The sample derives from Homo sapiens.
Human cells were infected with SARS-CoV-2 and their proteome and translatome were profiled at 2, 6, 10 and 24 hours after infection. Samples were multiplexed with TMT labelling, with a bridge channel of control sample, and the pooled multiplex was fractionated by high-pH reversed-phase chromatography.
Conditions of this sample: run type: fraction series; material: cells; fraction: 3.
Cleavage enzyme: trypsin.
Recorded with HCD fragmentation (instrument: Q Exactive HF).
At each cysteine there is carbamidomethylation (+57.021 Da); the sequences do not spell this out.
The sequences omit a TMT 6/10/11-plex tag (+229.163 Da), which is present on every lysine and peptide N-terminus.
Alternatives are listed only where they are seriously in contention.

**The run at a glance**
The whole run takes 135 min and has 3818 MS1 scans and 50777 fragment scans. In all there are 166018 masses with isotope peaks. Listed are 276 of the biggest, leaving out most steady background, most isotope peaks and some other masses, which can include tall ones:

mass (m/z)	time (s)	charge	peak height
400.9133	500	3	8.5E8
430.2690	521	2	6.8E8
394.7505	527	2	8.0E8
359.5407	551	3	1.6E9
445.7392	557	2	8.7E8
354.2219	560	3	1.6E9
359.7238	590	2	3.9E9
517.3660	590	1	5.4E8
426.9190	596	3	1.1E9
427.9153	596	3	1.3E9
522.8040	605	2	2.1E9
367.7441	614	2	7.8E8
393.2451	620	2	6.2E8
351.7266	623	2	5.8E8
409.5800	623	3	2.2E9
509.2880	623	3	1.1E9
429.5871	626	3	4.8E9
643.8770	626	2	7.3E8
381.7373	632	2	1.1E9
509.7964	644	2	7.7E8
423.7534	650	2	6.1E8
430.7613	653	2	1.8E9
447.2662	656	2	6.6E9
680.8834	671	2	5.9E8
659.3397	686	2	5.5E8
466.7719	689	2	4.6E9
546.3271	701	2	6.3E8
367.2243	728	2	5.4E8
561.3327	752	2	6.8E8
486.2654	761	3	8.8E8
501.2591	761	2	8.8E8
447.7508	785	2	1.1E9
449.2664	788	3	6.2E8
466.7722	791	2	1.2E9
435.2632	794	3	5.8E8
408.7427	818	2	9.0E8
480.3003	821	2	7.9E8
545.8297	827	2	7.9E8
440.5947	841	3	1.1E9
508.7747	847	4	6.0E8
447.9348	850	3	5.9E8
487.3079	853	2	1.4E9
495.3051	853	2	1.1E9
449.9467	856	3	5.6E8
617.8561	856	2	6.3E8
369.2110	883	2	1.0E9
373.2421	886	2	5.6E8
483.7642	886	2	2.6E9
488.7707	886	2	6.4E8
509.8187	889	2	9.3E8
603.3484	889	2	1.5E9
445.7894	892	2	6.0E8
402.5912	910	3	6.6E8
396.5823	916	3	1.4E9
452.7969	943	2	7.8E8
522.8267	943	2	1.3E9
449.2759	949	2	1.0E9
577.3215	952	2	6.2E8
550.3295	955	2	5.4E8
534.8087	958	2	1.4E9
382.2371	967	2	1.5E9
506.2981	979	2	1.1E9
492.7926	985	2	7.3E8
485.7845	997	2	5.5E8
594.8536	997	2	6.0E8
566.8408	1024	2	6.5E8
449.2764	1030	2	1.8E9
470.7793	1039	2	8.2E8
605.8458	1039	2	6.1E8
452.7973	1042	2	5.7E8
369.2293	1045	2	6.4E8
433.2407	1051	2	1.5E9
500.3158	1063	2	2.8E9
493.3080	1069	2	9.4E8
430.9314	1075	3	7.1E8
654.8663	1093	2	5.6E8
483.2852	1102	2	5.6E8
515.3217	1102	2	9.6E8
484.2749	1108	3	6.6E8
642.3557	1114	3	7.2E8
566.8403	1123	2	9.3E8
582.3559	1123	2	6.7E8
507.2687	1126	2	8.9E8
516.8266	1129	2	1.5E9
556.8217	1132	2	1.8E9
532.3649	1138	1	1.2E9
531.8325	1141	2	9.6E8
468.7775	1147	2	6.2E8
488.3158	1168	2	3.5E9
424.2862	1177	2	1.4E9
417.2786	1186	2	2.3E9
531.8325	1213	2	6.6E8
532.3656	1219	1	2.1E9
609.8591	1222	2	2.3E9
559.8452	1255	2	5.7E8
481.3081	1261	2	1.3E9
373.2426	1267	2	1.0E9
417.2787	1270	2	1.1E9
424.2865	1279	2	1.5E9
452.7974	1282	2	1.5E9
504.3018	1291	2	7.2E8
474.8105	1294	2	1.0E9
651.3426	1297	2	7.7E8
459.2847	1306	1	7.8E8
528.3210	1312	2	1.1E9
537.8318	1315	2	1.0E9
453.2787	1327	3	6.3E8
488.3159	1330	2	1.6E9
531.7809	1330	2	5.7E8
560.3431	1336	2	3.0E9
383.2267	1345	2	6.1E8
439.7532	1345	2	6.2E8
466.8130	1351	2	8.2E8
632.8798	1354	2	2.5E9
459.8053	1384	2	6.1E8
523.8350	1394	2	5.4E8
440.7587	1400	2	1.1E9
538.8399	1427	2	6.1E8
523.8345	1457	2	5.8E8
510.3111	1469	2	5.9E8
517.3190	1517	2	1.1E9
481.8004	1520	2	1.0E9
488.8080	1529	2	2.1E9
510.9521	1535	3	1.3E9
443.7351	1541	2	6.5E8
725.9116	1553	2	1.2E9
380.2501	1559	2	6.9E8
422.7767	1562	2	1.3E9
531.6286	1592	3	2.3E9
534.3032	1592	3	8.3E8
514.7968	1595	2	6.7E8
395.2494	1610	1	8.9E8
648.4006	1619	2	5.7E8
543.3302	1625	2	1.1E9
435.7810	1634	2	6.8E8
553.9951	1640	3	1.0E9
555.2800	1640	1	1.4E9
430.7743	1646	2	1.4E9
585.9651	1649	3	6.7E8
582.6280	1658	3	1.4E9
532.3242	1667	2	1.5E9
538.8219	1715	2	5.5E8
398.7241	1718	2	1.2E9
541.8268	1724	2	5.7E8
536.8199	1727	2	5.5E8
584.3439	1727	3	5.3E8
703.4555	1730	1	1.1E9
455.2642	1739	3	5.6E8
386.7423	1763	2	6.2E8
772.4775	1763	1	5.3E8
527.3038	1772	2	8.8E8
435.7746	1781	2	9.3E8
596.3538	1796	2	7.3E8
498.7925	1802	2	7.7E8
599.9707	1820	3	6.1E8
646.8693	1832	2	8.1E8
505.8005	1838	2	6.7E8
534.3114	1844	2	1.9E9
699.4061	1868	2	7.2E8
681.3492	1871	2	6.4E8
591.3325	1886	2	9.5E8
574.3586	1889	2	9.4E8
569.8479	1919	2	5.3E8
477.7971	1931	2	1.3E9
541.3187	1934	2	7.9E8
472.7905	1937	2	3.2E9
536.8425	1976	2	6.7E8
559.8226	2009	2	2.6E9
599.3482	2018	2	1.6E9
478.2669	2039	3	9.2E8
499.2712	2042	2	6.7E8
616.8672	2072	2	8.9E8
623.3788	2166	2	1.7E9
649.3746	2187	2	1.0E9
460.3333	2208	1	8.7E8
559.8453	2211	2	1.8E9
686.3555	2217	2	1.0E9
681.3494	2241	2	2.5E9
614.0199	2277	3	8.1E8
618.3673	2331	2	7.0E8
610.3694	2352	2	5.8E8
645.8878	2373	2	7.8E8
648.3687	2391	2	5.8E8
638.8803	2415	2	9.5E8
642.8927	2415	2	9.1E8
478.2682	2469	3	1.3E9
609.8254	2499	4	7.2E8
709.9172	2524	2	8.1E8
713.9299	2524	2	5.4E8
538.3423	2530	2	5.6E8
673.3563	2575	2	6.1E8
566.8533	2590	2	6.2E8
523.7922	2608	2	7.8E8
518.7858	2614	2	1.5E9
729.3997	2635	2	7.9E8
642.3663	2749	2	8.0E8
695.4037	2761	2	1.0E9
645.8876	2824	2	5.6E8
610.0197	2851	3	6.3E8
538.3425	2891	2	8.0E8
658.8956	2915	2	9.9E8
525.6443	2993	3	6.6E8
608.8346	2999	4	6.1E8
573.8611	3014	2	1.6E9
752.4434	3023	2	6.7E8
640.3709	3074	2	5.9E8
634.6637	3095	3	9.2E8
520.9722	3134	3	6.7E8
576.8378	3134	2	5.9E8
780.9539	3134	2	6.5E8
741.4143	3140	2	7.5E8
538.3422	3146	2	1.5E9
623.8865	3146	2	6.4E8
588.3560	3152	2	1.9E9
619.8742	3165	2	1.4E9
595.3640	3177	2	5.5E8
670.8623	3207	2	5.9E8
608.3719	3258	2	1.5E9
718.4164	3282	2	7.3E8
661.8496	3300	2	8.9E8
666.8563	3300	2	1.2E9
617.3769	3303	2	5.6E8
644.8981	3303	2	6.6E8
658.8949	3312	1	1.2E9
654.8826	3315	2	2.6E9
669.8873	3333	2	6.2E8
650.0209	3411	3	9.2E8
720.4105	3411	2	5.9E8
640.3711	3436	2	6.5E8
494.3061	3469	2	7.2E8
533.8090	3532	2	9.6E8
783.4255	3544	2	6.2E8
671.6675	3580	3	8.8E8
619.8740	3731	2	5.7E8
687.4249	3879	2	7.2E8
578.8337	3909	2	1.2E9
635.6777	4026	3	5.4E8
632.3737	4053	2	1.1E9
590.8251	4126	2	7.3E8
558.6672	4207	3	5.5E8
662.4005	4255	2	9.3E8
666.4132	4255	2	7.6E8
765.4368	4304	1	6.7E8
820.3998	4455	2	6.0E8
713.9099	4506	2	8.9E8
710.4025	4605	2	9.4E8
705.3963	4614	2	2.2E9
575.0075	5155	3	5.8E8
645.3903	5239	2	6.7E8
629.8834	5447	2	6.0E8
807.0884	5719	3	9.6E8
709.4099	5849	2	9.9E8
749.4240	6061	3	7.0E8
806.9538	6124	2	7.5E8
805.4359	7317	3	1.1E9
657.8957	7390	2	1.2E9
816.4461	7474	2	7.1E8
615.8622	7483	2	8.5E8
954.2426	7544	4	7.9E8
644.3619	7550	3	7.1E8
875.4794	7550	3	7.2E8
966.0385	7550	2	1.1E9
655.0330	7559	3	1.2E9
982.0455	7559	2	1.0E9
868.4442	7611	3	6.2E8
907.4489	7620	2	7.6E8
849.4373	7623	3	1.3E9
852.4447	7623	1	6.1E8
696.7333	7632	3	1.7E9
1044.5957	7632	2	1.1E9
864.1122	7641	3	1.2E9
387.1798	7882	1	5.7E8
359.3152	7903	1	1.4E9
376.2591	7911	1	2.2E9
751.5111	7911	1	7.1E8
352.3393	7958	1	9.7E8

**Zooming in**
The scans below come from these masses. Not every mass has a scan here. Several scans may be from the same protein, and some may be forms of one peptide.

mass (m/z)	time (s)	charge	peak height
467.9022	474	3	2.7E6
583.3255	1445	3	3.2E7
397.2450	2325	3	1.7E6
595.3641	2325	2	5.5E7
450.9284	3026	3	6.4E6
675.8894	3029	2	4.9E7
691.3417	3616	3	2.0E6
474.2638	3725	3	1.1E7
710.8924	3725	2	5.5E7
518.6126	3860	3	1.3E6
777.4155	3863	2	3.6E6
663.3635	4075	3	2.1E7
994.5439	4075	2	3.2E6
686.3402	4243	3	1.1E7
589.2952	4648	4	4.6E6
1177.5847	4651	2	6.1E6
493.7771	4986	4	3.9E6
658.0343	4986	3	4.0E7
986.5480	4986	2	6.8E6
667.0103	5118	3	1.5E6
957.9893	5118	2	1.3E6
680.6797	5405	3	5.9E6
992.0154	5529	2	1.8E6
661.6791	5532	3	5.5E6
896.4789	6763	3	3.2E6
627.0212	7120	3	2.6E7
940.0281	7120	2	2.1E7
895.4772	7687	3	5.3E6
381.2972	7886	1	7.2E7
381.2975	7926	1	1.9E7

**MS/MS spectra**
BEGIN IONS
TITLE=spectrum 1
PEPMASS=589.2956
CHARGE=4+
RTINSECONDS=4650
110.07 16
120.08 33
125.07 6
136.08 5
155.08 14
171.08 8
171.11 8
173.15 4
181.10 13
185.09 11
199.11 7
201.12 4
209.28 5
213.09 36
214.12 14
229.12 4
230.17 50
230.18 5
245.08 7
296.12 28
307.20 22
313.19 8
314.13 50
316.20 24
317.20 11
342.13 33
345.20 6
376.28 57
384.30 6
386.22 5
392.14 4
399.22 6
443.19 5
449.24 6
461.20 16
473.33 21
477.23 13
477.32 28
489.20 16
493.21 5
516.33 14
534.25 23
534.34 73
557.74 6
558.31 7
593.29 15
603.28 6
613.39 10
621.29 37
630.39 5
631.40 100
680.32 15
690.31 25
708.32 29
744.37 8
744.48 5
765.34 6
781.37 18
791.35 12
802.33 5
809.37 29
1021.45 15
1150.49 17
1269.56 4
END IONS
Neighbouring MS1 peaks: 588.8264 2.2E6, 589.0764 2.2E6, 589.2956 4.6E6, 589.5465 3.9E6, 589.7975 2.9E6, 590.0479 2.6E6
Best candidate: SCGSSTPDEFPTDIPGTK
Confidence: 0.99
Source protein: Eukaryotic translation initiation factor 2 subunit 3 (EIF2S3, P41091)
Peaks accounted for: imm F at 120.08, int PG at 155.08, int TP-CO at 171.11, int TP-H2O at 181.10, int PD-CO at 185.09, int TP at 199.11, int DI-CO at 201.12, int PD at 213.09, int DI at 229.12, intact tag at 230.17, int DE at 245.08, int TPD-H2O at 296.12, y4-H2O²⁺ at 307.20, int TPD at 314.13, y4²⁺ at 316.20, b1 at 317.20, int PDE at 342.13, y1 at 376.28, int DEF at 392.14, a2 at 449.24, int FPTD at 461.20, b2 at 477.23, y2 at 477.32, int PDEF at 489.20, y3-H2O at 516.33, b3 at 534.25, y3 at 534.34, a4 at 593.29, b4-H2O at 603.28, y4-H2O at 613.39, b4 at 621.29, y4 at 631.40, a5 at 680.32, b5-H2O at 690.31, b5 at 708.32, y5 at 744.48, a6 at 781.37, b6-H2O at 791.35, b6 at 809.37, b8 at 1021.45, b9 at 1150.49

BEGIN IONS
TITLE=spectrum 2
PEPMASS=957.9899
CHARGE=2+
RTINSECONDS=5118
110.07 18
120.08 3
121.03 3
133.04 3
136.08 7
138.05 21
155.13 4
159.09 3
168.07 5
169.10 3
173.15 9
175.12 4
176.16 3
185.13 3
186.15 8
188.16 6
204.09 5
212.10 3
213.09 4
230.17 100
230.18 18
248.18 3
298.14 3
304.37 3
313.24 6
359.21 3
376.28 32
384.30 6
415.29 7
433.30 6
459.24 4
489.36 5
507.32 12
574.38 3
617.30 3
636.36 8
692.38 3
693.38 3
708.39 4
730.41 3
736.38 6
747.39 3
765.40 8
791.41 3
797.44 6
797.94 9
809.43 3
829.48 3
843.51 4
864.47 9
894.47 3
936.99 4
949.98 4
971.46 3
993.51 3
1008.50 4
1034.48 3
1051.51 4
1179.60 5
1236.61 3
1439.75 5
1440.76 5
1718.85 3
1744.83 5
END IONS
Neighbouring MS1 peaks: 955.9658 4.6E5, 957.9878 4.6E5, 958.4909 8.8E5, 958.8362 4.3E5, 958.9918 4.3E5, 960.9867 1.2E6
Best candidate: unknown

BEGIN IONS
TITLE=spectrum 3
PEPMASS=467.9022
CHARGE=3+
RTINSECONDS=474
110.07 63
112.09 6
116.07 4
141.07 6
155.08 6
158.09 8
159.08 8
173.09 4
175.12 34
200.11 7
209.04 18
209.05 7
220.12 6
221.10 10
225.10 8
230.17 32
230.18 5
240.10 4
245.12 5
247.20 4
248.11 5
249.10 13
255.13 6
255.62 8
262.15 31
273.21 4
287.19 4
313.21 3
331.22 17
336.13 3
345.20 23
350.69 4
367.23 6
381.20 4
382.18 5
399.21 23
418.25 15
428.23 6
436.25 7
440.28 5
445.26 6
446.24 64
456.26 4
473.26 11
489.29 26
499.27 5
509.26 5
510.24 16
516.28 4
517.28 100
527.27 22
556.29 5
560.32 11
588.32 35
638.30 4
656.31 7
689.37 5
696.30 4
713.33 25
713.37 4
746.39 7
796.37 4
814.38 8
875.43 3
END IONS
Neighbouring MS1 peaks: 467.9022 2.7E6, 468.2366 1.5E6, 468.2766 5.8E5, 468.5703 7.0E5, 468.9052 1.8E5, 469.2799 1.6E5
Best candidate: DTAATGEQHSR
Confidence: 0.99
Source protein: Rab11 family-interacting protein 3 (RAB11FIP3, O75154)
Peaks accounted for: imm H at 110.07, imm R-NH3 at 112.09, int TG-H2O at 141.07, int TA-H2O at 155.08, y1-NH3 at 158.09, int TG at 159.08, int TA at 173.09, y1 at 175.12, y3²⁺ at 200.11, int HS at 225.10, intact tag at 230.17, y2-NH3 at 245.12, y4-H2O²⁺ at 255.13, y4-NH3²⁺ at 255.62, y2 at 262.15, b1 at 345.20, y3-H2O at 381.20, y3-NH3 at 382.18, y3 at 399.21, a2 at 418.25, b2-H2O at 428.23, b2 at 446.24, a3 at 489.29, b3-H2O at 499.27, y4-H2O at 509.26, y4-NH3 at 510.24, b3 at 517.28, y4 at 527.27, a4 at 560.32, b4 at 588.32, y5-H2O at 638.30, y5 at 656.31, b5 at 689.37, y6-NH3 at 696.30, y6 at 713.33, b6 at 746.39, y7-H2O at 796.37, y7 at 814.38, b7 at 875.43

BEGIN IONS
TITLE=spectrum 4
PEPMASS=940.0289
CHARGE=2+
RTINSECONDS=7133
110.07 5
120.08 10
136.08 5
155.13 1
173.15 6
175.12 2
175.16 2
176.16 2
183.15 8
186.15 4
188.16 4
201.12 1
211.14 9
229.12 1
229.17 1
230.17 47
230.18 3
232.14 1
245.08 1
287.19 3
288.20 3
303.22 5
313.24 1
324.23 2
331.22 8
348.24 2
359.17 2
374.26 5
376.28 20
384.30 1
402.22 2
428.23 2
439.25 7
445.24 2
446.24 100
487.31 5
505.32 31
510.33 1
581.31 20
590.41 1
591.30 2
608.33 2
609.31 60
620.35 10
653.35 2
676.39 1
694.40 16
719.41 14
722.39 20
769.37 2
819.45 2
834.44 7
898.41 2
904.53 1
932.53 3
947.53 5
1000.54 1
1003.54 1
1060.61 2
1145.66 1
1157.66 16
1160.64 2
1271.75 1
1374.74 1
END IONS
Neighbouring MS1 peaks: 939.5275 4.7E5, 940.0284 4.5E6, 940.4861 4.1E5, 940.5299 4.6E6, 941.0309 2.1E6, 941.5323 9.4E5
Best candidate: TDYIPLLDVDEK
Confidence: 0.99
Source protein: Microtubule-associated protein 4 (MAP4, P27816)
Peaks accounted for: imm Y at 136.08, int IP-CO at 183.15, int LD-CO at 201.12, int IP at 211.14, int LD at 229.12, intact tag at 230.17, int DE at 245.08, a1 at 303.22, int IPL at 324.23, b1 at 331.22, y1 at 376.28, b2-H2O at 428.23, int PLLD at 439.25, b2 at 446.24, y2-H2O at 487.31, y2 at 505.32, a3 at 581.31, b3-H2O at 591.30, b3 at 609.31, y3 at 620.35, int PLLDVD at 653.35, a4 at 694.40, y4 at 719.41, b4 at 722.39, b5 at 819.45, y5 at 834.44, a6 at 904.53, b6 at 932.53, y6 at 947.53, y7 at 1060.61, y8 at 1157.66, b8 at 1160.64, b10 at 1374.74

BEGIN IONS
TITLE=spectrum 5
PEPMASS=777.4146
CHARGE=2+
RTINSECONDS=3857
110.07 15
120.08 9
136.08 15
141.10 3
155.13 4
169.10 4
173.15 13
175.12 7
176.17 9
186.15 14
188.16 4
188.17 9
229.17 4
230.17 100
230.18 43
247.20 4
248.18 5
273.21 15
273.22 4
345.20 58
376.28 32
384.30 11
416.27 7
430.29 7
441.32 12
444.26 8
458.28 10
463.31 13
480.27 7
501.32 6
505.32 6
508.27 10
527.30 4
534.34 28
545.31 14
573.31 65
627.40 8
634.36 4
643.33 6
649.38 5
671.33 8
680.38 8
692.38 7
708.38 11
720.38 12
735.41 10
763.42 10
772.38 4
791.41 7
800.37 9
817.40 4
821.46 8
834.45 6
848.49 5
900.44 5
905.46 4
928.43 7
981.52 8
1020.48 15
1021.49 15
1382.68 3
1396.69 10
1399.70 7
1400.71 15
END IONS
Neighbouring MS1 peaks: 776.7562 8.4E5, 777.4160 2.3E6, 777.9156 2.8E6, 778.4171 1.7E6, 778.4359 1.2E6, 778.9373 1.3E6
Best candidate: DLDFANDASK
Confidence: 0.99
Source protein: Inositol 1,4,5-trisphosphate-gated calcium channel ITPR1 (ITPR1, Q14643)
Peaks accounted for: imm F at 120.08, intact tag at 230.17, b1 at 345.20, y1 at 376.28, a2 at 430.29, b2 at 458.28, y2 at 463.31, y3 at 534.34, a3 at 545.31, b3 at 573.31, y4 at 649.38, a4 at 692.38, b4 at 720.38, y5 at 763.42, b5 at 791.41, y6 at 834.45, b6 at 905.46, y7 at 981.52, b7 at 1020.48, b7 iso1 at 1021.49

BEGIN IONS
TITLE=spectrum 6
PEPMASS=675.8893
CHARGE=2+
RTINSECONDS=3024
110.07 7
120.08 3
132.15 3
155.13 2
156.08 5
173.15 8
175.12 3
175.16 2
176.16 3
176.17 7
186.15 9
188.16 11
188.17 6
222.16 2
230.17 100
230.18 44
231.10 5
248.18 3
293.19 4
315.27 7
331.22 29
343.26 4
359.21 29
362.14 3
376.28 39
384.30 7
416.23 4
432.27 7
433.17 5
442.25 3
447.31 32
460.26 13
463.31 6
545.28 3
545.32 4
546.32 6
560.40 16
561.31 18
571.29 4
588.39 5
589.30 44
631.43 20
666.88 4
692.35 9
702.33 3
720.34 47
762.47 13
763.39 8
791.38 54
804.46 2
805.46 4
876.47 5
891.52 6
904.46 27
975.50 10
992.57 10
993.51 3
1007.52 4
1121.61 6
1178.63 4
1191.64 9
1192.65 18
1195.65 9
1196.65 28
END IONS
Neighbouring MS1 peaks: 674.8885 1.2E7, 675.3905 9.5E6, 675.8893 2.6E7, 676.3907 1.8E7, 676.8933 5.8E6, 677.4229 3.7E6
Best candidate: ETEMALAK
Confidence: 0.99
Source protein: Microtubule-associated protein 4 (MAP4, P27816)
Peaks accounted for: intact tag at 230.17, int TE at 231.10, a1 at 331.22, b1 at 359.21, int TEM at 362.14, y1 at 376.28, a2 at 432.27, int TEMA at 433.17, b2-H2O at 442.25, y2 at 447.31, b2 at 460.26, y3 at 560.40, a3 at 561.31, b3-H2O at 571.29, b3 at 589.30, y4 at 631.43, precursor-H2O²⁺ at 666.88, a4 at 692.35, b4-H2O at 702.33, b4 at 720.34, y5 at 762.47, a5 at 763.39, b5 at 791.38, a6 at 876.47, y6 at 891.52, b6 at 904.46, b7 at 975.50, y7 at 992.57

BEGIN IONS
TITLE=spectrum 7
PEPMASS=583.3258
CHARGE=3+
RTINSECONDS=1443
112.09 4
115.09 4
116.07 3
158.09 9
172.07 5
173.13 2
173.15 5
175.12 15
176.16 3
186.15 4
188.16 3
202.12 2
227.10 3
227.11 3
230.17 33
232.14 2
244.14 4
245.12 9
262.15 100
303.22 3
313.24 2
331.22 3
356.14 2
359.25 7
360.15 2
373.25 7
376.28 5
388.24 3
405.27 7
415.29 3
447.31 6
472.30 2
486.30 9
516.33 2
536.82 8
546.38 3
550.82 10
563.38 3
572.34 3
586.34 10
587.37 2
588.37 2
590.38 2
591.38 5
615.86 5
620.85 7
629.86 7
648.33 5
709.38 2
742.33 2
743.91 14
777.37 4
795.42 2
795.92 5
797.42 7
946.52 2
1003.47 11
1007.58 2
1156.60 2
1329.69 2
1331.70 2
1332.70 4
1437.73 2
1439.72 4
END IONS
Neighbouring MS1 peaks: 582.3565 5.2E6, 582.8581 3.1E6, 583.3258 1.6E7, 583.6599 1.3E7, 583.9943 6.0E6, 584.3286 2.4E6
Best candidate: TGKPEEASLDSR
Confidence: 0.99
Source protein: Replication termination factor 2 (RTF2, Q9BY42)
Peaks accounted for: imm R-NH3 at 112.09, y1-NH3 at 158.09, y1 at 175.12, int PE at 227.10, intact tag at 230.17, y2-H2O at 244.14, y2-NH3 at 245.12, y2 at 262.15, a1 at 303.22, b1 at 331.22, int PEE at 356.14, y3-NH3 at 360.15, b3²⁺ at 373.25, b2 at 388.24, int GK at 415.29, b5²⁺ at 486.30, b6²⁺ at 550.82, b7²⁺ at 586.34, b8-H2O²⁺ at 620.85, b8²⁺ at 629.86, y6 at 648.33, y11²⁺ at 709.38, b10²⁺ at 743.91, y7 at 777.37, y9 at 1003.47

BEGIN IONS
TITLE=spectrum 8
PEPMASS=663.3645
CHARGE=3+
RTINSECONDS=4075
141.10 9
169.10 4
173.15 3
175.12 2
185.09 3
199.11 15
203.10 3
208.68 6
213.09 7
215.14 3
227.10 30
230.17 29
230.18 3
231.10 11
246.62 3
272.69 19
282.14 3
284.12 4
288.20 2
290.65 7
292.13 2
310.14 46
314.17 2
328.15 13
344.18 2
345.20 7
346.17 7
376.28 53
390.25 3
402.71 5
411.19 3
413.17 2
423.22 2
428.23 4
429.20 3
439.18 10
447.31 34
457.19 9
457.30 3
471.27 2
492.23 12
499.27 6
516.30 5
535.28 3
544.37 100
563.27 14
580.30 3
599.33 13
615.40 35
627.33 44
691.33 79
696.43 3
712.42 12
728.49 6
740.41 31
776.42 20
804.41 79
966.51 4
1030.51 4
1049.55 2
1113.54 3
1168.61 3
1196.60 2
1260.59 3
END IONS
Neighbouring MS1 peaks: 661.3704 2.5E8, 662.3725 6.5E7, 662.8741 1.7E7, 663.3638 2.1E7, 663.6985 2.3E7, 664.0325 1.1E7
Best candidate: DM[Oxidation]AQLPETEIAPAK
Confidence: 0.99
Source protein: Microtubule-associated protein 4 (MAP4, P27816)
Peaks accounted for: int AP-CO at 141.10, int AP at 169.10, int PE-CO at 199.11, int ET-CO at 203.10, int ET-H2O at 213.09, int PE at 227.10, intact tag at 230.17, int ET at 231.10, y3²⁺ at 272.69, int PET-H2O at 310.14, int EIA at 314.17, int PET at 328.15, int TEI at 344.18, b1 at 345.20, y1 at 376.28, b2-CH4SO at 428.23, y2 at 447.31, int PETE at 457.19, y7-NH3²⁺ at 471.27, b2 at 492.23, b3-CH4SO at 499.27, a3 at 535.28, y3 at 544.37, b3 at 563.27, y4 at 615.40, b4-CH4SO at 627.33, b4 at 691.33, y5 at 728.49, y12-NH3²⁺ at 740.41, a5 at 776.42, b5 at 804.41, b7-CH4SO at 966.51, b7 at 1030.51, b8-H2O at 1113.54, b9-CH4SO at 1196.60, b9 at 1260.59

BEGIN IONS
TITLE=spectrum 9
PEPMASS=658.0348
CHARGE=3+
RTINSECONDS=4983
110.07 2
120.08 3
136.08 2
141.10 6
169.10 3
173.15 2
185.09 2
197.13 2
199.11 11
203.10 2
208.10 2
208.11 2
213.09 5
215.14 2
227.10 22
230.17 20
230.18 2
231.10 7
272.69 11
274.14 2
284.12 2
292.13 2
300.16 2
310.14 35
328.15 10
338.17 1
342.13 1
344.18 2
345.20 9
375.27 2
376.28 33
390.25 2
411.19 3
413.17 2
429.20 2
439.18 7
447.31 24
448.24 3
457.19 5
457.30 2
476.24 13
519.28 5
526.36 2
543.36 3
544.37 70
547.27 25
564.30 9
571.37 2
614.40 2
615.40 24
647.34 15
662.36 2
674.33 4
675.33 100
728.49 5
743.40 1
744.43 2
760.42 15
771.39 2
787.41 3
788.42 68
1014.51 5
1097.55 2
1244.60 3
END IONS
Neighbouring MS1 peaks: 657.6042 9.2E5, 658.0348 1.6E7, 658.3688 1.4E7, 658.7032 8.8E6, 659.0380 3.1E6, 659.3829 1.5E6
Against scan 8, this peptide measures about 15.99 Da lighter. Recurring here: that scan's b1, y1, y2, y3, y3²⁺, y4 and y5. Moved by the same mass: that scan's b2 to 476.24, b3 to 547.27, b4 to 675.33, b5 to 788.42, b7 to 1014.51.
Best candidate: DMAQLPETEIAPAK
Confidence: 0.99
Source protein: Microtubule-associated protein 4 (MAP4, P27816)
Peaks accounted for: int AP-CO at 141.10, int AP at 169.10, int PE-CO at 199.11, int ET-CO at 203.10, int ET-H2O at 213.09, int PE at 227.10, intact tag at 230.17, int ET at 231.10, y3²⁺ at 272.69, int PET-H2O at 310.14, int PET at 328.15, int TEI at 344.18, b1 at 345.20, y1 at 376.28, y2 at 447.31, a2 at 448.24, int PETE at 457.19, b2 at 476.24, a3 at 519.28, y3-H2O at 526.36, y3 at 544.37, b3 at 547.27, y4 at 615.40, a4 at 647.34, b4 at 675.33, y5 at 728.49, a5 at 760.42, b5-NH3 at 771.39, b5 at 788.42, b7 at 1014.51, b8-H2O at 1097.55, b9 at 1244.60

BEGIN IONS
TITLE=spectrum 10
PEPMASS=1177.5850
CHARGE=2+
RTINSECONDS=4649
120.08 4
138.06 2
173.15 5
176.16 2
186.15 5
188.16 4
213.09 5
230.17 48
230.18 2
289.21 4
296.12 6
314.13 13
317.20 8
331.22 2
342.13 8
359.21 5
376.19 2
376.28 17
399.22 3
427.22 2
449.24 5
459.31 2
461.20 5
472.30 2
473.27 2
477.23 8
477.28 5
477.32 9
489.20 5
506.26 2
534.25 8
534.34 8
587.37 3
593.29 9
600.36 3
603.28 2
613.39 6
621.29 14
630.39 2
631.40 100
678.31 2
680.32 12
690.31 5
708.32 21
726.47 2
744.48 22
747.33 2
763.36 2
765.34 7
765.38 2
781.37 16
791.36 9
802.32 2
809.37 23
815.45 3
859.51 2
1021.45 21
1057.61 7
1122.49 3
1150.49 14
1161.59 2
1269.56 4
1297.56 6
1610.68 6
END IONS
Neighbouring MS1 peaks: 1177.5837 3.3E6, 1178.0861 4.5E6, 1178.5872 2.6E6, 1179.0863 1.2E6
Same neutral mass as scan 1, in a different charge state and at about the same time. Shared peaks include scan 1's b6, b8, b9, y1, y2, y3, y4 and y5.
Best candidate: SCGSSTPDEFPTDIPGTK
Confidence: 0.99
Source protein: Eukaryotic translation initiation factor 2 subunit 3 (EIF2S3, P41091)
Peaks accounted for: imm F at 120.08, int PD at 213.09, intact tag at 230.17, a1 at 289.21, int TPD-H2O at 296.12, int TPD at 314.13, b1 at 317.20, int PDE at 342.13, y1 at 376.28, int PTDI at 427.22, a2 at 449.24, y2-H2O at 459.31, int FPTD at 461.20, b2 at 477.23, y2 at 477.32, int PDEF at 489.20, a3 at 506.26, b3 at 534.25, y3 at 534.34, a4 at 593.29, b4-H2O at 603.28, y4-H2O at 613.39, b4 at 621.29, y4 at 631.40, a5 at 680.32, b5-H2O at 690.31, b5 at 708.32, y5-H2O at 726.47, y5 at 744.48, a6 at 781.37, b6-H2O at 791.36, b6 at 809.37, y6 at 859.51, b8 at 1021.45, y8 at 1057.61, a9 at 1122.49, b9 at 1150.49, a10 at 1269.56, b10 at 1297.56, b13 at 1610.68

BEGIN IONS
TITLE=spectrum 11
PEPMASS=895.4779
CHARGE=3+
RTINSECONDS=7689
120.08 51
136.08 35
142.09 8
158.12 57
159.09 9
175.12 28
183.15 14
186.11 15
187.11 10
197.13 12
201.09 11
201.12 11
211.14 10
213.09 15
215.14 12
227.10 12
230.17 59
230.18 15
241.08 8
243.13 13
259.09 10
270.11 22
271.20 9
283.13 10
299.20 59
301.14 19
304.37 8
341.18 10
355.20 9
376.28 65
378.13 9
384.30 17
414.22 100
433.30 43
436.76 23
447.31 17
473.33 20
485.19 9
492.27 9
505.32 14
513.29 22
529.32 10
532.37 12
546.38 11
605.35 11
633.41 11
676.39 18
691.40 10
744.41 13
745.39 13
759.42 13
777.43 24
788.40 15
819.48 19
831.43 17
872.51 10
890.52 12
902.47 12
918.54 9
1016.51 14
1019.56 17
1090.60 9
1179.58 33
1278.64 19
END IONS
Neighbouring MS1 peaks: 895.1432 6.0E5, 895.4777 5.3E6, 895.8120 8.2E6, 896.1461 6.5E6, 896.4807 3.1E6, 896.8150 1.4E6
Best candidate: DFIATLEAEAFDDVVGETVGK
Confidence: 0.99
Source protein: Microtubule-associated protein 4 (MAP4, P27816)
Peaks accounted for: imm F at 120.08, intact tag at 230.17, y1 at 376.28, int FDD at 378.13, y2 at 433.30, b2 at 492.27, y3 at 532.37, b3 at 605.35, y4 at 633.41, b4 at 676.39, b5-H2O at 759.42, b5 at 777.43, y6 at 819.48, b6-H2O at 872.51, b6 at 890.52, y7 at 918.54, b7 at 1019.56, b8 at 1090.60

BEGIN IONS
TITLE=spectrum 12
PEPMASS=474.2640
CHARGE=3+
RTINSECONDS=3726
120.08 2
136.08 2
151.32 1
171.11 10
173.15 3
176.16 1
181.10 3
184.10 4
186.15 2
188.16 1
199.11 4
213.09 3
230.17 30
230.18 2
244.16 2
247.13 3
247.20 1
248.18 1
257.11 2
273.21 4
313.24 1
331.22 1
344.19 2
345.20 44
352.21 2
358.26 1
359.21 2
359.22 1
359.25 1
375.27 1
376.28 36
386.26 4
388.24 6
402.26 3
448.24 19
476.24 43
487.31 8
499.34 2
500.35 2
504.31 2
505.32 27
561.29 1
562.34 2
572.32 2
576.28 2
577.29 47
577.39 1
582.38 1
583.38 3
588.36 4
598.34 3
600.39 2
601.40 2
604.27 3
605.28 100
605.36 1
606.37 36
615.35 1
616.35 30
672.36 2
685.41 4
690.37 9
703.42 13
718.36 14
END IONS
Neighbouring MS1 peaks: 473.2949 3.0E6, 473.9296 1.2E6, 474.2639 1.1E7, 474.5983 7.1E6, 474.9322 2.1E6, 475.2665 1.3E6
Best candidate: DMELPTEK
Confidence: 0.99
Source protein: Microtubule-associated protein 4 (MAP4, P27816)
Peaks accounted for: int PT-CO at 171.11, int PT-H2O at 181.10, int PT at 199.11, intact tag at 230.17, y2-H2O²⁺ at 244.16, b1 at 345.20, y4²⁺ at 352.21, y1-H2O at 358.26, y1-NH3 at 359.25, y1 at 376.28, a2 at 448.24, b2 at 476.24, y2-H2O at 487.31, y2 at 505.32, a3 at 577.29, y3-H2O at 588.36, b3 at 605.28, y3 at 606.37, y4-H2O at 685.41, a4 at 690.37, y4 at 703.42, b4 at 718.36

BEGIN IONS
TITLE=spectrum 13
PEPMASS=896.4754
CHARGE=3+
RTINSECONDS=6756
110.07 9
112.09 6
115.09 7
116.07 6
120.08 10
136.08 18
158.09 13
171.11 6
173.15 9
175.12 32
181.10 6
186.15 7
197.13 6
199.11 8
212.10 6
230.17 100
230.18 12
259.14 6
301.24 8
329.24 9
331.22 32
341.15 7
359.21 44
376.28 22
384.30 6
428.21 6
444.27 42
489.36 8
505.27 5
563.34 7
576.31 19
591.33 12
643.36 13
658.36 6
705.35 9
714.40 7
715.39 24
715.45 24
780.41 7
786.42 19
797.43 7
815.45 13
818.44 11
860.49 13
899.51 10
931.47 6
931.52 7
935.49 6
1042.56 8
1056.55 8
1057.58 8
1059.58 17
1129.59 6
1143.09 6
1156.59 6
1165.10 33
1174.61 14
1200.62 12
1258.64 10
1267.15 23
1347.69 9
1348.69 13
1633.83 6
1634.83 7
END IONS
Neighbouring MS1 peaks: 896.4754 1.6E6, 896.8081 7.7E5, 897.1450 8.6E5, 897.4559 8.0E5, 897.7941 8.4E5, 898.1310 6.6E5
Best candidate: EPTTQITEEVRDQLLEASAATR
Confidence: 0.99
Source protein: Inositol 1,4,5-trisphosphate-gated calcium channel ITPR1 (ITPR1, Q14643)
Peaks accounted for: imm R-NH3 at 112.09, y1-NH3 at 158.09, int PT-CO at 171.11, y1 at 175.12, int PT-H2O at 181.10, int PT at 199.11, intact tag at 230.17, y2-NH3 at 259.14, a1 at 331.22, b1 at 359.21, int PTTQ at 428.21, y5 at 505.27, y6 at 576.31, b4 at 658.36, y7 at 705.35, y13²⁺ at 715.39, b5 at 786.42, y8 at 818.44, b6 at 899.51, y9 at 931.52, b14²⁺ at 935.49, y10-NH3 at 1042.56, b16²⁺ at 1056.55, y10 at 1059.58, b8 at 1129.59, y11-H2O at 1156.59, y21²⁺ at 1165.10, y11 at 1174.61, b9 at 1258.64

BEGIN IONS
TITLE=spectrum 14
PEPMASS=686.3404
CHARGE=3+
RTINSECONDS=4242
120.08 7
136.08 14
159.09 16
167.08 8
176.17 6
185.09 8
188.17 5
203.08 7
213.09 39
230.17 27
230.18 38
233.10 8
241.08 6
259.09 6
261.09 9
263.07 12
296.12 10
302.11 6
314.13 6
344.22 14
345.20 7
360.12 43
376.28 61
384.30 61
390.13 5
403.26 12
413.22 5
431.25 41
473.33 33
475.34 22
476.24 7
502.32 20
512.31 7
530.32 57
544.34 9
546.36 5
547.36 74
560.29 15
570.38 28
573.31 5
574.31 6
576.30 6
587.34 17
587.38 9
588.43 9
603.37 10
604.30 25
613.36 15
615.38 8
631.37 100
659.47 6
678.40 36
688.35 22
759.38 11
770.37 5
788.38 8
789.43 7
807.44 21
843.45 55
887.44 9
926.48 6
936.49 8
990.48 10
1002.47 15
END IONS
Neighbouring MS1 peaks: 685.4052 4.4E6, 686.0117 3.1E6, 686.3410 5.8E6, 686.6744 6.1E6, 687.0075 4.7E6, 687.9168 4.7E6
Best candidate: DMQPSM[Oxidation]ESDMALVK with an M+1 precursor
Confidence: 0.40
Other contenders: DMQPSMESDM[Oxidation]ALVK with an M+1 precursor, 0.35
Too few site-determining ions to place the modification firmly.
Source protein: Microtubule-associated protein 4 (MAP4, P27816), if the peptide is right
Fragments explained for the leading candidate: intact tag at 230.17, b1 at 345.20, y1 at 376.28, y2 at 475.34, b2 at 476.24, a3 at 576.30, y3 at 588.43, b3 at 604.30, y4 at 659.47, b5-H2O at 770.37, b5 at 788.38

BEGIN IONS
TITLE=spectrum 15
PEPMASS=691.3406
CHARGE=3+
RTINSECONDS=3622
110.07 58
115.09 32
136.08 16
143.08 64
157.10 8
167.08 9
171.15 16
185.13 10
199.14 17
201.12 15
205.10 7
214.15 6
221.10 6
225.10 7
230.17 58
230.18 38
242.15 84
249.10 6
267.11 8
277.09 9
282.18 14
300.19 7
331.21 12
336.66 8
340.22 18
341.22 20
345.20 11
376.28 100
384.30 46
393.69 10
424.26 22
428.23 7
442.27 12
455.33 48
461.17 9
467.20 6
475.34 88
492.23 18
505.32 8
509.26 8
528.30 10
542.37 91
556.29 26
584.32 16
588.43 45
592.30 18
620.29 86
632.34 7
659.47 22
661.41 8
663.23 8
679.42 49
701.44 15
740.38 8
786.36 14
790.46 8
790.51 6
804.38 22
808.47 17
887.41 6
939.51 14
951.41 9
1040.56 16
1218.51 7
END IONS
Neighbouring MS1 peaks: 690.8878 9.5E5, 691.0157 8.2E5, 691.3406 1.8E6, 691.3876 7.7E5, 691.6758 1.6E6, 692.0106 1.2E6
Best candidate: DM[Oxidation]QPSM[Oxidation]ESDMALVK
Confidence: 0.98
Source protein: Microtubule-associated protein 4 (MAP4, P27816)
Peaks accounted for: intact tag at 230.17, b1 at 345.20, y1 at 376.28, b2-CH4SO at 428.23, int PSM[Oxidation]E at 461.17, y2 at 475.34, b2 at 492.23, b3-CH4SO at 556.29, y3 at 588.43, a3 at 592.30, b3 at 620.29, y4 at 659.47, int PSM[Oxidation]ESD at 663.23, b5-CH4SO at 740.38, b5-H2O at 786.36, y5 at 790.51, b5 at 804.38, b6-CH4SO at 887.41, b6 at 951.41, b9-CH4SO at 1218.51

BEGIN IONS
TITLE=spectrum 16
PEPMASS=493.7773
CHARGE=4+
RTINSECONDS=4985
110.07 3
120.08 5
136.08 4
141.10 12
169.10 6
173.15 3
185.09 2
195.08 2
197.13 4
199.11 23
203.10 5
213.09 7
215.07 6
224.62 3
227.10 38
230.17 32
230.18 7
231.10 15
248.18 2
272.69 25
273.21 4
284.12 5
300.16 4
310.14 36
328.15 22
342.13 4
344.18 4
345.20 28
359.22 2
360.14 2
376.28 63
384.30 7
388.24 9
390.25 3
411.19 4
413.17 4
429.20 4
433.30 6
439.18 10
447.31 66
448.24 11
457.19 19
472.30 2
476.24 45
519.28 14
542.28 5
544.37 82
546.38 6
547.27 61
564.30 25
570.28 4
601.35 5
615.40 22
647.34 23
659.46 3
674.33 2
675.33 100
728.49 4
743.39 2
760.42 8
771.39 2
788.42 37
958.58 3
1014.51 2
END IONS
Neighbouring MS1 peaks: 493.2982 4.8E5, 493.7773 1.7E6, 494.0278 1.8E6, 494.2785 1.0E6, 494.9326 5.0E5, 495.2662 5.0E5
Same neutral mass as scan 9, in a different charge state and at about the same time. Shared peaks include that scan's b5, b7, y1, y2, y3, y3²⁺, y4 and y5.
Best candidate: DMAQLPETEIAPAK
Confidence: 0.99
Source protein: Microtubule-associated protein 4 (MAP4, P27816)
Peaks accounted for: int AP-CO at 141.10, int AP at 169.10, int PE-CO at 199.11, int ET-CO at 203.10, int ET-H2O at 213.09, int PE at 227.10, intact tag at 230.17, int ET at 231.10, y3²⁺ at 272.69, int PET-H2O at 310.14, int PET at 328.15, int ETE-H2O at 342.13, int TEI at 344.18, b1 at 345.20, int ETE at 360.14, y1 at 376.28, y2 at 447.31, a2 at 448.24, int PETE at 457.19, b2 at 476.24, a3 at 519.28, y3 at 544.37, b3 at 547.27, int PETEI at 570.28, y4 at 615.40, a4 at 647.34, b4 at 675.33, y5 at 728.49, a5 at 760.42, b5-NH3 at 771.39, b5 at 788.42, y7 at 958.58, b7 at 1014.51

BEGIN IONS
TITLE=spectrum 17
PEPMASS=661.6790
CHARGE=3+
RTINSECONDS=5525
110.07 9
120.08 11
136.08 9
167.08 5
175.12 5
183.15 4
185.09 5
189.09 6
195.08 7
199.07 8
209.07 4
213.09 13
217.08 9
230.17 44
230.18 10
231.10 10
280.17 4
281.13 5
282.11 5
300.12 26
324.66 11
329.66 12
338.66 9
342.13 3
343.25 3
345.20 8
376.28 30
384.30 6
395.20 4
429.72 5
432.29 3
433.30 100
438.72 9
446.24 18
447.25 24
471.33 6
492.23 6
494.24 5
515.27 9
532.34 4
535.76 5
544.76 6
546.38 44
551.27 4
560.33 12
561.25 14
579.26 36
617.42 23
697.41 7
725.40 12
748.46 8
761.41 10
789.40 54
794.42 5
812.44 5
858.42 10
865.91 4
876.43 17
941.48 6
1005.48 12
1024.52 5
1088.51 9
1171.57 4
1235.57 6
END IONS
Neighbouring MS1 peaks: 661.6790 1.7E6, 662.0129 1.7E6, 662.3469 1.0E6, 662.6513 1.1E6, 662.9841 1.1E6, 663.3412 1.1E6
Best candidate: DM[Oxidation]SPLSETEMALGK
Confidence: 0.99
Source protein: Microtubule-associated protein 4 (MAP4, P27816)
Peaks accounted for: int SP-H2O at 167.08, int SP at 185.09, int SE-CO at 189.09, int SE-H2O at 199.07, int ET-H2O at 213.09, int SE at 217.08, intact tag at 230.17, int ET at 231.10, b1 at 345.20, y1 at 376.28, y2 at 433.30, b2 at 492.23, b3-CH4SO at 515.27, y3 at 546.38, a3 at 551.27, b3-H2O at 561.25, b3 at 579.26, y4 at 617.42, b5-CH4SO at 725.40, y5 at 748.46, a5 at 761.41, b5 at 789.40, b6-CH4SO at 812.44, b6-H2O at 858.42, b6 at 876.43, b7-CH4SO at 941.48, b7 at 1005.48, b8-H2O at 1088.51, b9-CH4SO at 1171.57, b9 at 1235.57

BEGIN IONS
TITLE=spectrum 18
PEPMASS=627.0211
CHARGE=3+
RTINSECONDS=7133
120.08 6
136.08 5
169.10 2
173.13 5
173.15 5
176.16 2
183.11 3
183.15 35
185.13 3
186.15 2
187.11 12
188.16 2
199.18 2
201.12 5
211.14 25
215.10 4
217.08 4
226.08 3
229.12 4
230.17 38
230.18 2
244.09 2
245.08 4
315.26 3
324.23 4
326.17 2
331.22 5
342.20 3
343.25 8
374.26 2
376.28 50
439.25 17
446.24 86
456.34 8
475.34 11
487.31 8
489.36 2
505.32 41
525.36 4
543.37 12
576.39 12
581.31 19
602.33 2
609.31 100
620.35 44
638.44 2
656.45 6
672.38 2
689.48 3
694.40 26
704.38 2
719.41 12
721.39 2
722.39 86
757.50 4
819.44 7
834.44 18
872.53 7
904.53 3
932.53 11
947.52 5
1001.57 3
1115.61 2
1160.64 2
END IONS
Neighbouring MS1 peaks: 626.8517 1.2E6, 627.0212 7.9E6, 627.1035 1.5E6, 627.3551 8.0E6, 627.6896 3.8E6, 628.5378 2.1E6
Same neutral mass as scan 4, at another charge and at about the same time. Shared peaks include scan 4's b6, b8, y1, y2, y3, y4, y5 and y6.
Best candidate: TDYIPLLDVDEK
Confidence: 0.99
Source protein: Microtubule-associated protein 4 (MAP4, P27816)
Peaks accounted for: imm Y at 136.08, int IP-CO at 183.15, int DV-CO at 187.11, int LD-CO at 201.12, int IP at 211.14, int DV at 215.10, int DE-CO at 217.08, int LD at 229.12, intact tag at 230.17, int DE at 245.08, int IPL at 324.23, b1 at 331.22, int LLD at 342.20, y1 at 376.28, int PLLD at 439.25, b2 at 446.24, y2-H2O at 487.31, y2 at 505.32, a3 at 581.31, y3-H2O at 602.33, b3 at 609.31, y3 at 620.35, a4 at 694.40, b4-H2O at 704.38, y4 at 719.41, b4 at 722.39, b5 at 819.44, y5 at 834.44, a6 at 904.53, b6 at 932.53, y6 at 947.52, b8 at 1160.64

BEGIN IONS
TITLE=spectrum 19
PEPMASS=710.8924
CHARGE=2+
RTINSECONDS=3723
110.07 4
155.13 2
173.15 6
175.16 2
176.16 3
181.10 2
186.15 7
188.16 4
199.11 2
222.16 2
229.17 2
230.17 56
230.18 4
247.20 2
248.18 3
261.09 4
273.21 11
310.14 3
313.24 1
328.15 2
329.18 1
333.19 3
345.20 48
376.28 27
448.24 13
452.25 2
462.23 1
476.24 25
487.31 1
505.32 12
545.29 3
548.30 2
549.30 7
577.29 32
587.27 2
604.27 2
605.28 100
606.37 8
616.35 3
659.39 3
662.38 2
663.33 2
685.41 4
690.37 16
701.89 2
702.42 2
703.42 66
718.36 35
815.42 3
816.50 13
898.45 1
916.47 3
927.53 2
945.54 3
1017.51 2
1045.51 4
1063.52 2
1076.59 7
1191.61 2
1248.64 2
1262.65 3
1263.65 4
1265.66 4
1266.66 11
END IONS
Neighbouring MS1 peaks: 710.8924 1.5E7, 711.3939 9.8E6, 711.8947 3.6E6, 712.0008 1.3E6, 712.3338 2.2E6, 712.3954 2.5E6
The same neutral mass as scan 12, in a different charge state and at about the same time. The peaks in common include that scan's b1, b2, b3, b4, y1, y2, y3 and y4.
Best candidate: DMELPTEK
Confidence: 0.99
Source protein: Microtubule-associated protein 4 (MAP4, P27816)
Peaks accounted for: int PT-H2O at 181.10, int PT at 199.11, intact tag at 230.17, int ME at 261.09, int PTE-H2O at 310.14, int PTE at 328.15, b1 at 345.20, y1 at 376.28, a2 at 448.24, b2 at 476.24, y2-H2O at 487.31, y2 at 505.32, a3 at 577.29, b3-H2O at 587.27, b3 at 605.28, y3 at 606.37, y4-H2O at 685.41, a4 at 690.37, precursor-H2O²⁺ at 701.89, y4 at 703.42, b4 at 718.36, b5 at 815.42, y5 at 816.50, b6-H2O at 898.45, b6 at 916.47, y6-H2O at 927.53, y6 at 945.54, a7 at 1017.51, b7 at 1045.51, y7 at 1076.59

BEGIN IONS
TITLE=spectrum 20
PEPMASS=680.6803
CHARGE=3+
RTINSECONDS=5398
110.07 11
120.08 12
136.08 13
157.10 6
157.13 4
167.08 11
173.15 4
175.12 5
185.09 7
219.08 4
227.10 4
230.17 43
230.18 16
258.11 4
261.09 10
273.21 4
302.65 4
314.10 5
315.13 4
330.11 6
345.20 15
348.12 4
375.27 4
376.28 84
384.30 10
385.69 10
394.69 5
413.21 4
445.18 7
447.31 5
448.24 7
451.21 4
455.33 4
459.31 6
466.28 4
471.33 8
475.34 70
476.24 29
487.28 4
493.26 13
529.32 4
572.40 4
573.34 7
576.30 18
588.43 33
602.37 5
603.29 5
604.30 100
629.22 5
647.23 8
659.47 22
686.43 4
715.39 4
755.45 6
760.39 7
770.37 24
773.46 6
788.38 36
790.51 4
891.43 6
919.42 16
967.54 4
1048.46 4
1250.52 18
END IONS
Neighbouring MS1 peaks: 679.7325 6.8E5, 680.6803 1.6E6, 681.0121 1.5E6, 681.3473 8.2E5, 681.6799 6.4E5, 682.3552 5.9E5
Compared with scan 15, this peptide measures about 31.98 Da lighter. Recurring here: scan 15's b1, y1, y2, y3, y4 and y5. Moved by the same mass: scan 15's b6 to 919.42.
Best candidate: DMQPSMESDMALVK
Confidence: 0.99
Source protein: Microtubule-associated protein 4 (MAP4, P27816)
Peaks accounted for: int PS-CO at 157.10, int PS-H2O at 167.08, int PS at 185.09, int SM at 219.08, intact tag at 230.17, int ME at 261.09, int SME-H2O at 330.11, b1 at 345.20, int SME at 348.12, y1 at 376.28, int PSME at 445.18, a2 at 448.24, y2 at 475.34, b2 at 476.24, a3 at 576.30, y3 at 588.43, b3 at 604.30, int PSMESD at 647.23, y4 at 659.47, a5 at 760.39, b5-H2O at 770.37, b5 at 788.38, y5 at 790.51, a6 at 891.43, b6 at 919.42, b7 at 1048.46, b9 at 1250.52

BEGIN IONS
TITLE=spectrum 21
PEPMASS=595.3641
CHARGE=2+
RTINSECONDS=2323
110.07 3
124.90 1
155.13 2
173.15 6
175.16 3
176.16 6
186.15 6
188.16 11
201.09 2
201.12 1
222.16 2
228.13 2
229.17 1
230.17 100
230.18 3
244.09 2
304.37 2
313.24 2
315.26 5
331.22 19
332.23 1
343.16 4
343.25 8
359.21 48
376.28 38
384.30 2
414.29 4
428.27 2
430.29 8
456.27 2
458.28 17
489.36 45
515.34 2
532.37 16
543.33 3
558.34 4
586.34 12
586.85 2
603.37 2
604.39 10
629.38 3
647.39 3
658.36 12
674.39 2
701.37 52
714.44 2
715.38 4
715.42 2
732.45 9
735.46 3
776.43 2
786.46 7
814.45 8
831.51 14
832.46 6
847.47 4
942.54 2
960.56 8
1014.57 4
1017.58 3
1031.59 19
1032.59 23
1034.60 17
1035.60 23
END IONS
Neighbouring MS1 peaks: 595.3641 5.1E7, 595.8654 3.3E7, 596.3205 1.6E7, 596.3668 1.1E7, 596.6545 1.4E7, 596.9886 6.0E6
Best candidate: LAEDGVK
Confidence: 0.99
Source protein: Arylsulfatase L (ARSL, P51690)
Peaks accounted for: intact tag at 230.17, a1 at 315.26, b1 at 343.25, y1 at 376.28, b2 at 414.29, a3 at 515.34, y3 at 532.37, b3 at 543.33, precursor-NH3²⁺ at 586.85, y4-H2O at 629.38, y4 at 647.39, b4 at 658.36, b5 at 715.38, y5 at 776.43, a6 at 786.46, b6 at 814.45, y6 at 847.47

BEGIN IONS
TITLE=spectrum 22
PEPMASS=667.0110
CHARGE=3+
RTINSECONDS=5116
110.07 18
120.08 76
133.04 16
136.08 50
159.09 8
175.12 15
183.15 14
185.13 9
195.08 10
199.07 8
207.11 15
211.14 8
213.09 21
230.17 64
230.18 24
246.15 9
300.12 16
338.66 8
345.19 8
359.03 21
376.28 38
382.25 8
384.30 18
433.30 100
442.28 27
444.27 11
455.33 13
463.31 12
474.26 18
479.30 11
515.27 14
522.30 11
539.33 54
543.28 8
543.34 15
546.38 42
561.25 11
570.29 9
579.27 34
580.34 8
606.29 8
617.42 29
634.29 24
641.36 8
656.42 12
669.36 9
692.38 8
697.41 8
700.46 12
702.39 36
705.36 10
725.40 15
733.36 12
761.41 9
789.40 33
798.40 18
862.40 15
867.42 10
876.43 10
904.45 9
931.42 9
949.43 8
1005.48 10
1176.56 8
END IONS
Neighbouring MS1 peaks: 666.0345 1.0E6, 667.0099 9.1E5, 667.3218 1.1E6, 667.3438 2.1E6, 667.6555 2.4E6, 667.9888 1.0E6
Relative to scan 17, the neutral mass is about 16.00 Da heavier. Shared peaks include that scan's b3, b5, b6, b7, y1, y2, y3 and y4.
Best candidate: DM[Oxidation]SPLSETEM[Oxidation]ALGK
Confidence: 0.99
Source protein: Microtubule-associated protein 4 (MAP4, P27816)
Peaks accounted for: intact tag at 230.17, b1 at 345.19, y1 at 376.28, y2 at 433.30, y11³⁺ at 474.26, b3-CH4SO at 515.27, y3 at 546.38, b3-H2O at 561.25, b3 at 579.27, y4 at 617.42, y5-CH4SO at 700.46, b5-CH4SO at 725.40, a5 at 761.41, b5 at 789.40, b6 at 876.43, b7 at 1005.48

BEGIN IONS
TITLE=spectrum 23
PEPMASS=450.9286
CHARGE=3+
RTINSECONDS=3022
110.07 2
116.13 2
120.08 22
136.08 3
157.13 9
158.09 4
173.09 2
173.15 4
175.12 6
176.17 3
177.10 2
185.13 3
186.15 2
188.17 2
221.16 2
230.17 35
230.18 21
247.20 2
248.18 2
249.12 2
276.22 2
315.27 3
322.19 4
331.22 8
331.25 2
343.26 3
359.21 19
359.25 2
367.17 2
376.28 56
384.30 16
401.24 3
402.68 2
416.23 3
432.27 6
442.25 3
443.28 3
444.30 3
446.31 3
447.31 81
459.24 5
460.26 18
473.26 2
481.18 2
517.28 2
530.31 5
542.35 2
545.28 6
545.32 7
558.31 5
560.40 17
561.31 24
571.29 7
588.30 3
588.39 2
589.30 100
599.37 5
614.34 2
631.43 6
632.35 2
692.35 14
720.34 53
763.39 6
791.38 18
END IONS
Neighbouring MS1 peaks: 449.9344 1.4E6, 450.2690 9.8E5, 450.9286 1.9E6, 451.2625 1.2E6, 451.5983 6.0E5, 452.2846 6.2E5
The same neutral mass as scan 6, at another charge and at about the same time. The peaks in common include scan 6's b2, b3, b4, b5, y1, y2, y3 and y4.
Best candidate: ETEMALAK
Confidence: 0.99
Source protein: Microtubule-associated protein 4 (MAP4, P27816)
Peaks accounted for: int AL-CO at 157.13, int AL at 185.13, intact tag at 230.17, a1 at 331.22, b1 at 359.21, y1-NH3 at 359.25, y1 at 376.28, a2 at 432.27, b2-H2O at 442.25, y2 at 447.31, b2 at 460.26, y3 at 560.40, a3 at 561.31, b3-H2O at 571.29, b3 at 589.30, y4 at 631.43, a4 at 692.35, b4 at 720.34, a5 at 763.39, b5 at 791.38

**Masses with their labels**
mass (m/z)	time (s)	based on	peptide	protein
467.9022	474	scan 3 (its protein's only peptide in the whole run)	DTAATGEQHSR	RAB11FIP3 (rests on one peptide)
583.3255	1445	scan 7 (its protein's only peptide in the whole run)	TGKPEEASLDSR	RTF2 (rests on one peptide)
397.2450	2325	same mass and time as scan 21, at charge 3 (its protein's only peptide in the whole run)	LAEDGVK	ARSL (rests on one peptide)
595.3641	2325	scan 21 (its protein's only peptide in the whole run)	LAEDGVK	ARSL (rests on one peptide)
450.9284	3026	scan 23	ETEMALAK	MAP4
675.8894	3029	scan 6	ETEMALAK	MAP4
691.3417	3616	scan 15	DM[Oxidation]QPSM[Oxidation]ESDMALVK	MAP4
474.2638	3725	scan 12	DMELPTEK	MAP4
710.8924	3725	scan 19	DMELPTEK	MAP4
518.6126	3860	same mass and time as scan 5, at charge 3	DLDFANDASK	ITPR1
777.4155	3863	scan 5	DLDFANDASK	ITPR1
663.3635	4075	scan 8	DM[Oxidation]AQLPETEIAPAK	MAP4
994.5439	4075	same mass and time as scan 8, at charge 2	DM[Oxidation]AQLPETEIAPAK	MAP4
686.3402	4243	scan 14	DMQPSM[Oxidation]ESDMALVK with an M+1 precursor (only a guess)	MAP4, if the peptide is right
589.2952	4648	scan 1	SCGSSTPDEFPTDIPGTK	EIF2S3
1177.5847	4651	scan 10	SCGSSTPDEFPTDIPGTK	EIF2S3
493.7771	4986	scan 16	DMAQLPETEIAPAK	MAP4
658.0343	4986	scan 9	DMAQLPETEIAPAK	MAP4
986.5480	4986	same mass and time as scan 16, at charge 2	DMAQLPETEIAPAK	MAP4
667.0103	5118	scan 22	DM[Oxidation]SPLSETEM[Oxidation]ALGK	MAP4
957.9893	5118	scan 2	no label	-
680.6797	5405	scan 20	DMQPSMESDMALVK	MAP4
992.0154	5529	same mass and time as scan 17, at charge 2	DM[Oxidation]SPLSETEMALGK	MAP4
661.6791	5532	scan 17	DM[Oxidation]SPLSETEMALGK	MAP4
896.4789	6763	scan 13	EPTTQITEEVRDQLLEASAATR	ITPR1
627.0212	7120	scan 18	TDYIPLLDVDEK	MAP4
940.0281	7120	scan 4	TDYIPLLDVDEK	MAP4
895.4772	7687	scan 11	DFIATLEAEAFDDVVGETVGK	MAP4
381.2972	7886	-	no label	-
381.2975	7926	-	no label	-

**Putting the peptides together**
- Scans 4, 6, 8, 9, 11, 12, 15, 16, 17, 18, 19, 20, 22 and 23: 7 peptides of Microtubule-associated protein 4 (MAP4, P27816). These scans cover residues 24-56, 255-262, 291-312, 477-490 and 505-518 of its 1152 residues. Scan 14 may belong here too.
- Scans 5 and 13: 2 peptides of Inositol 1,4,5-trisphosphate-gated calcium channel ITPR1 (ITPR1, Q14643). These scans cover residues 442-451 and 1911-1932 of its 2758 residues.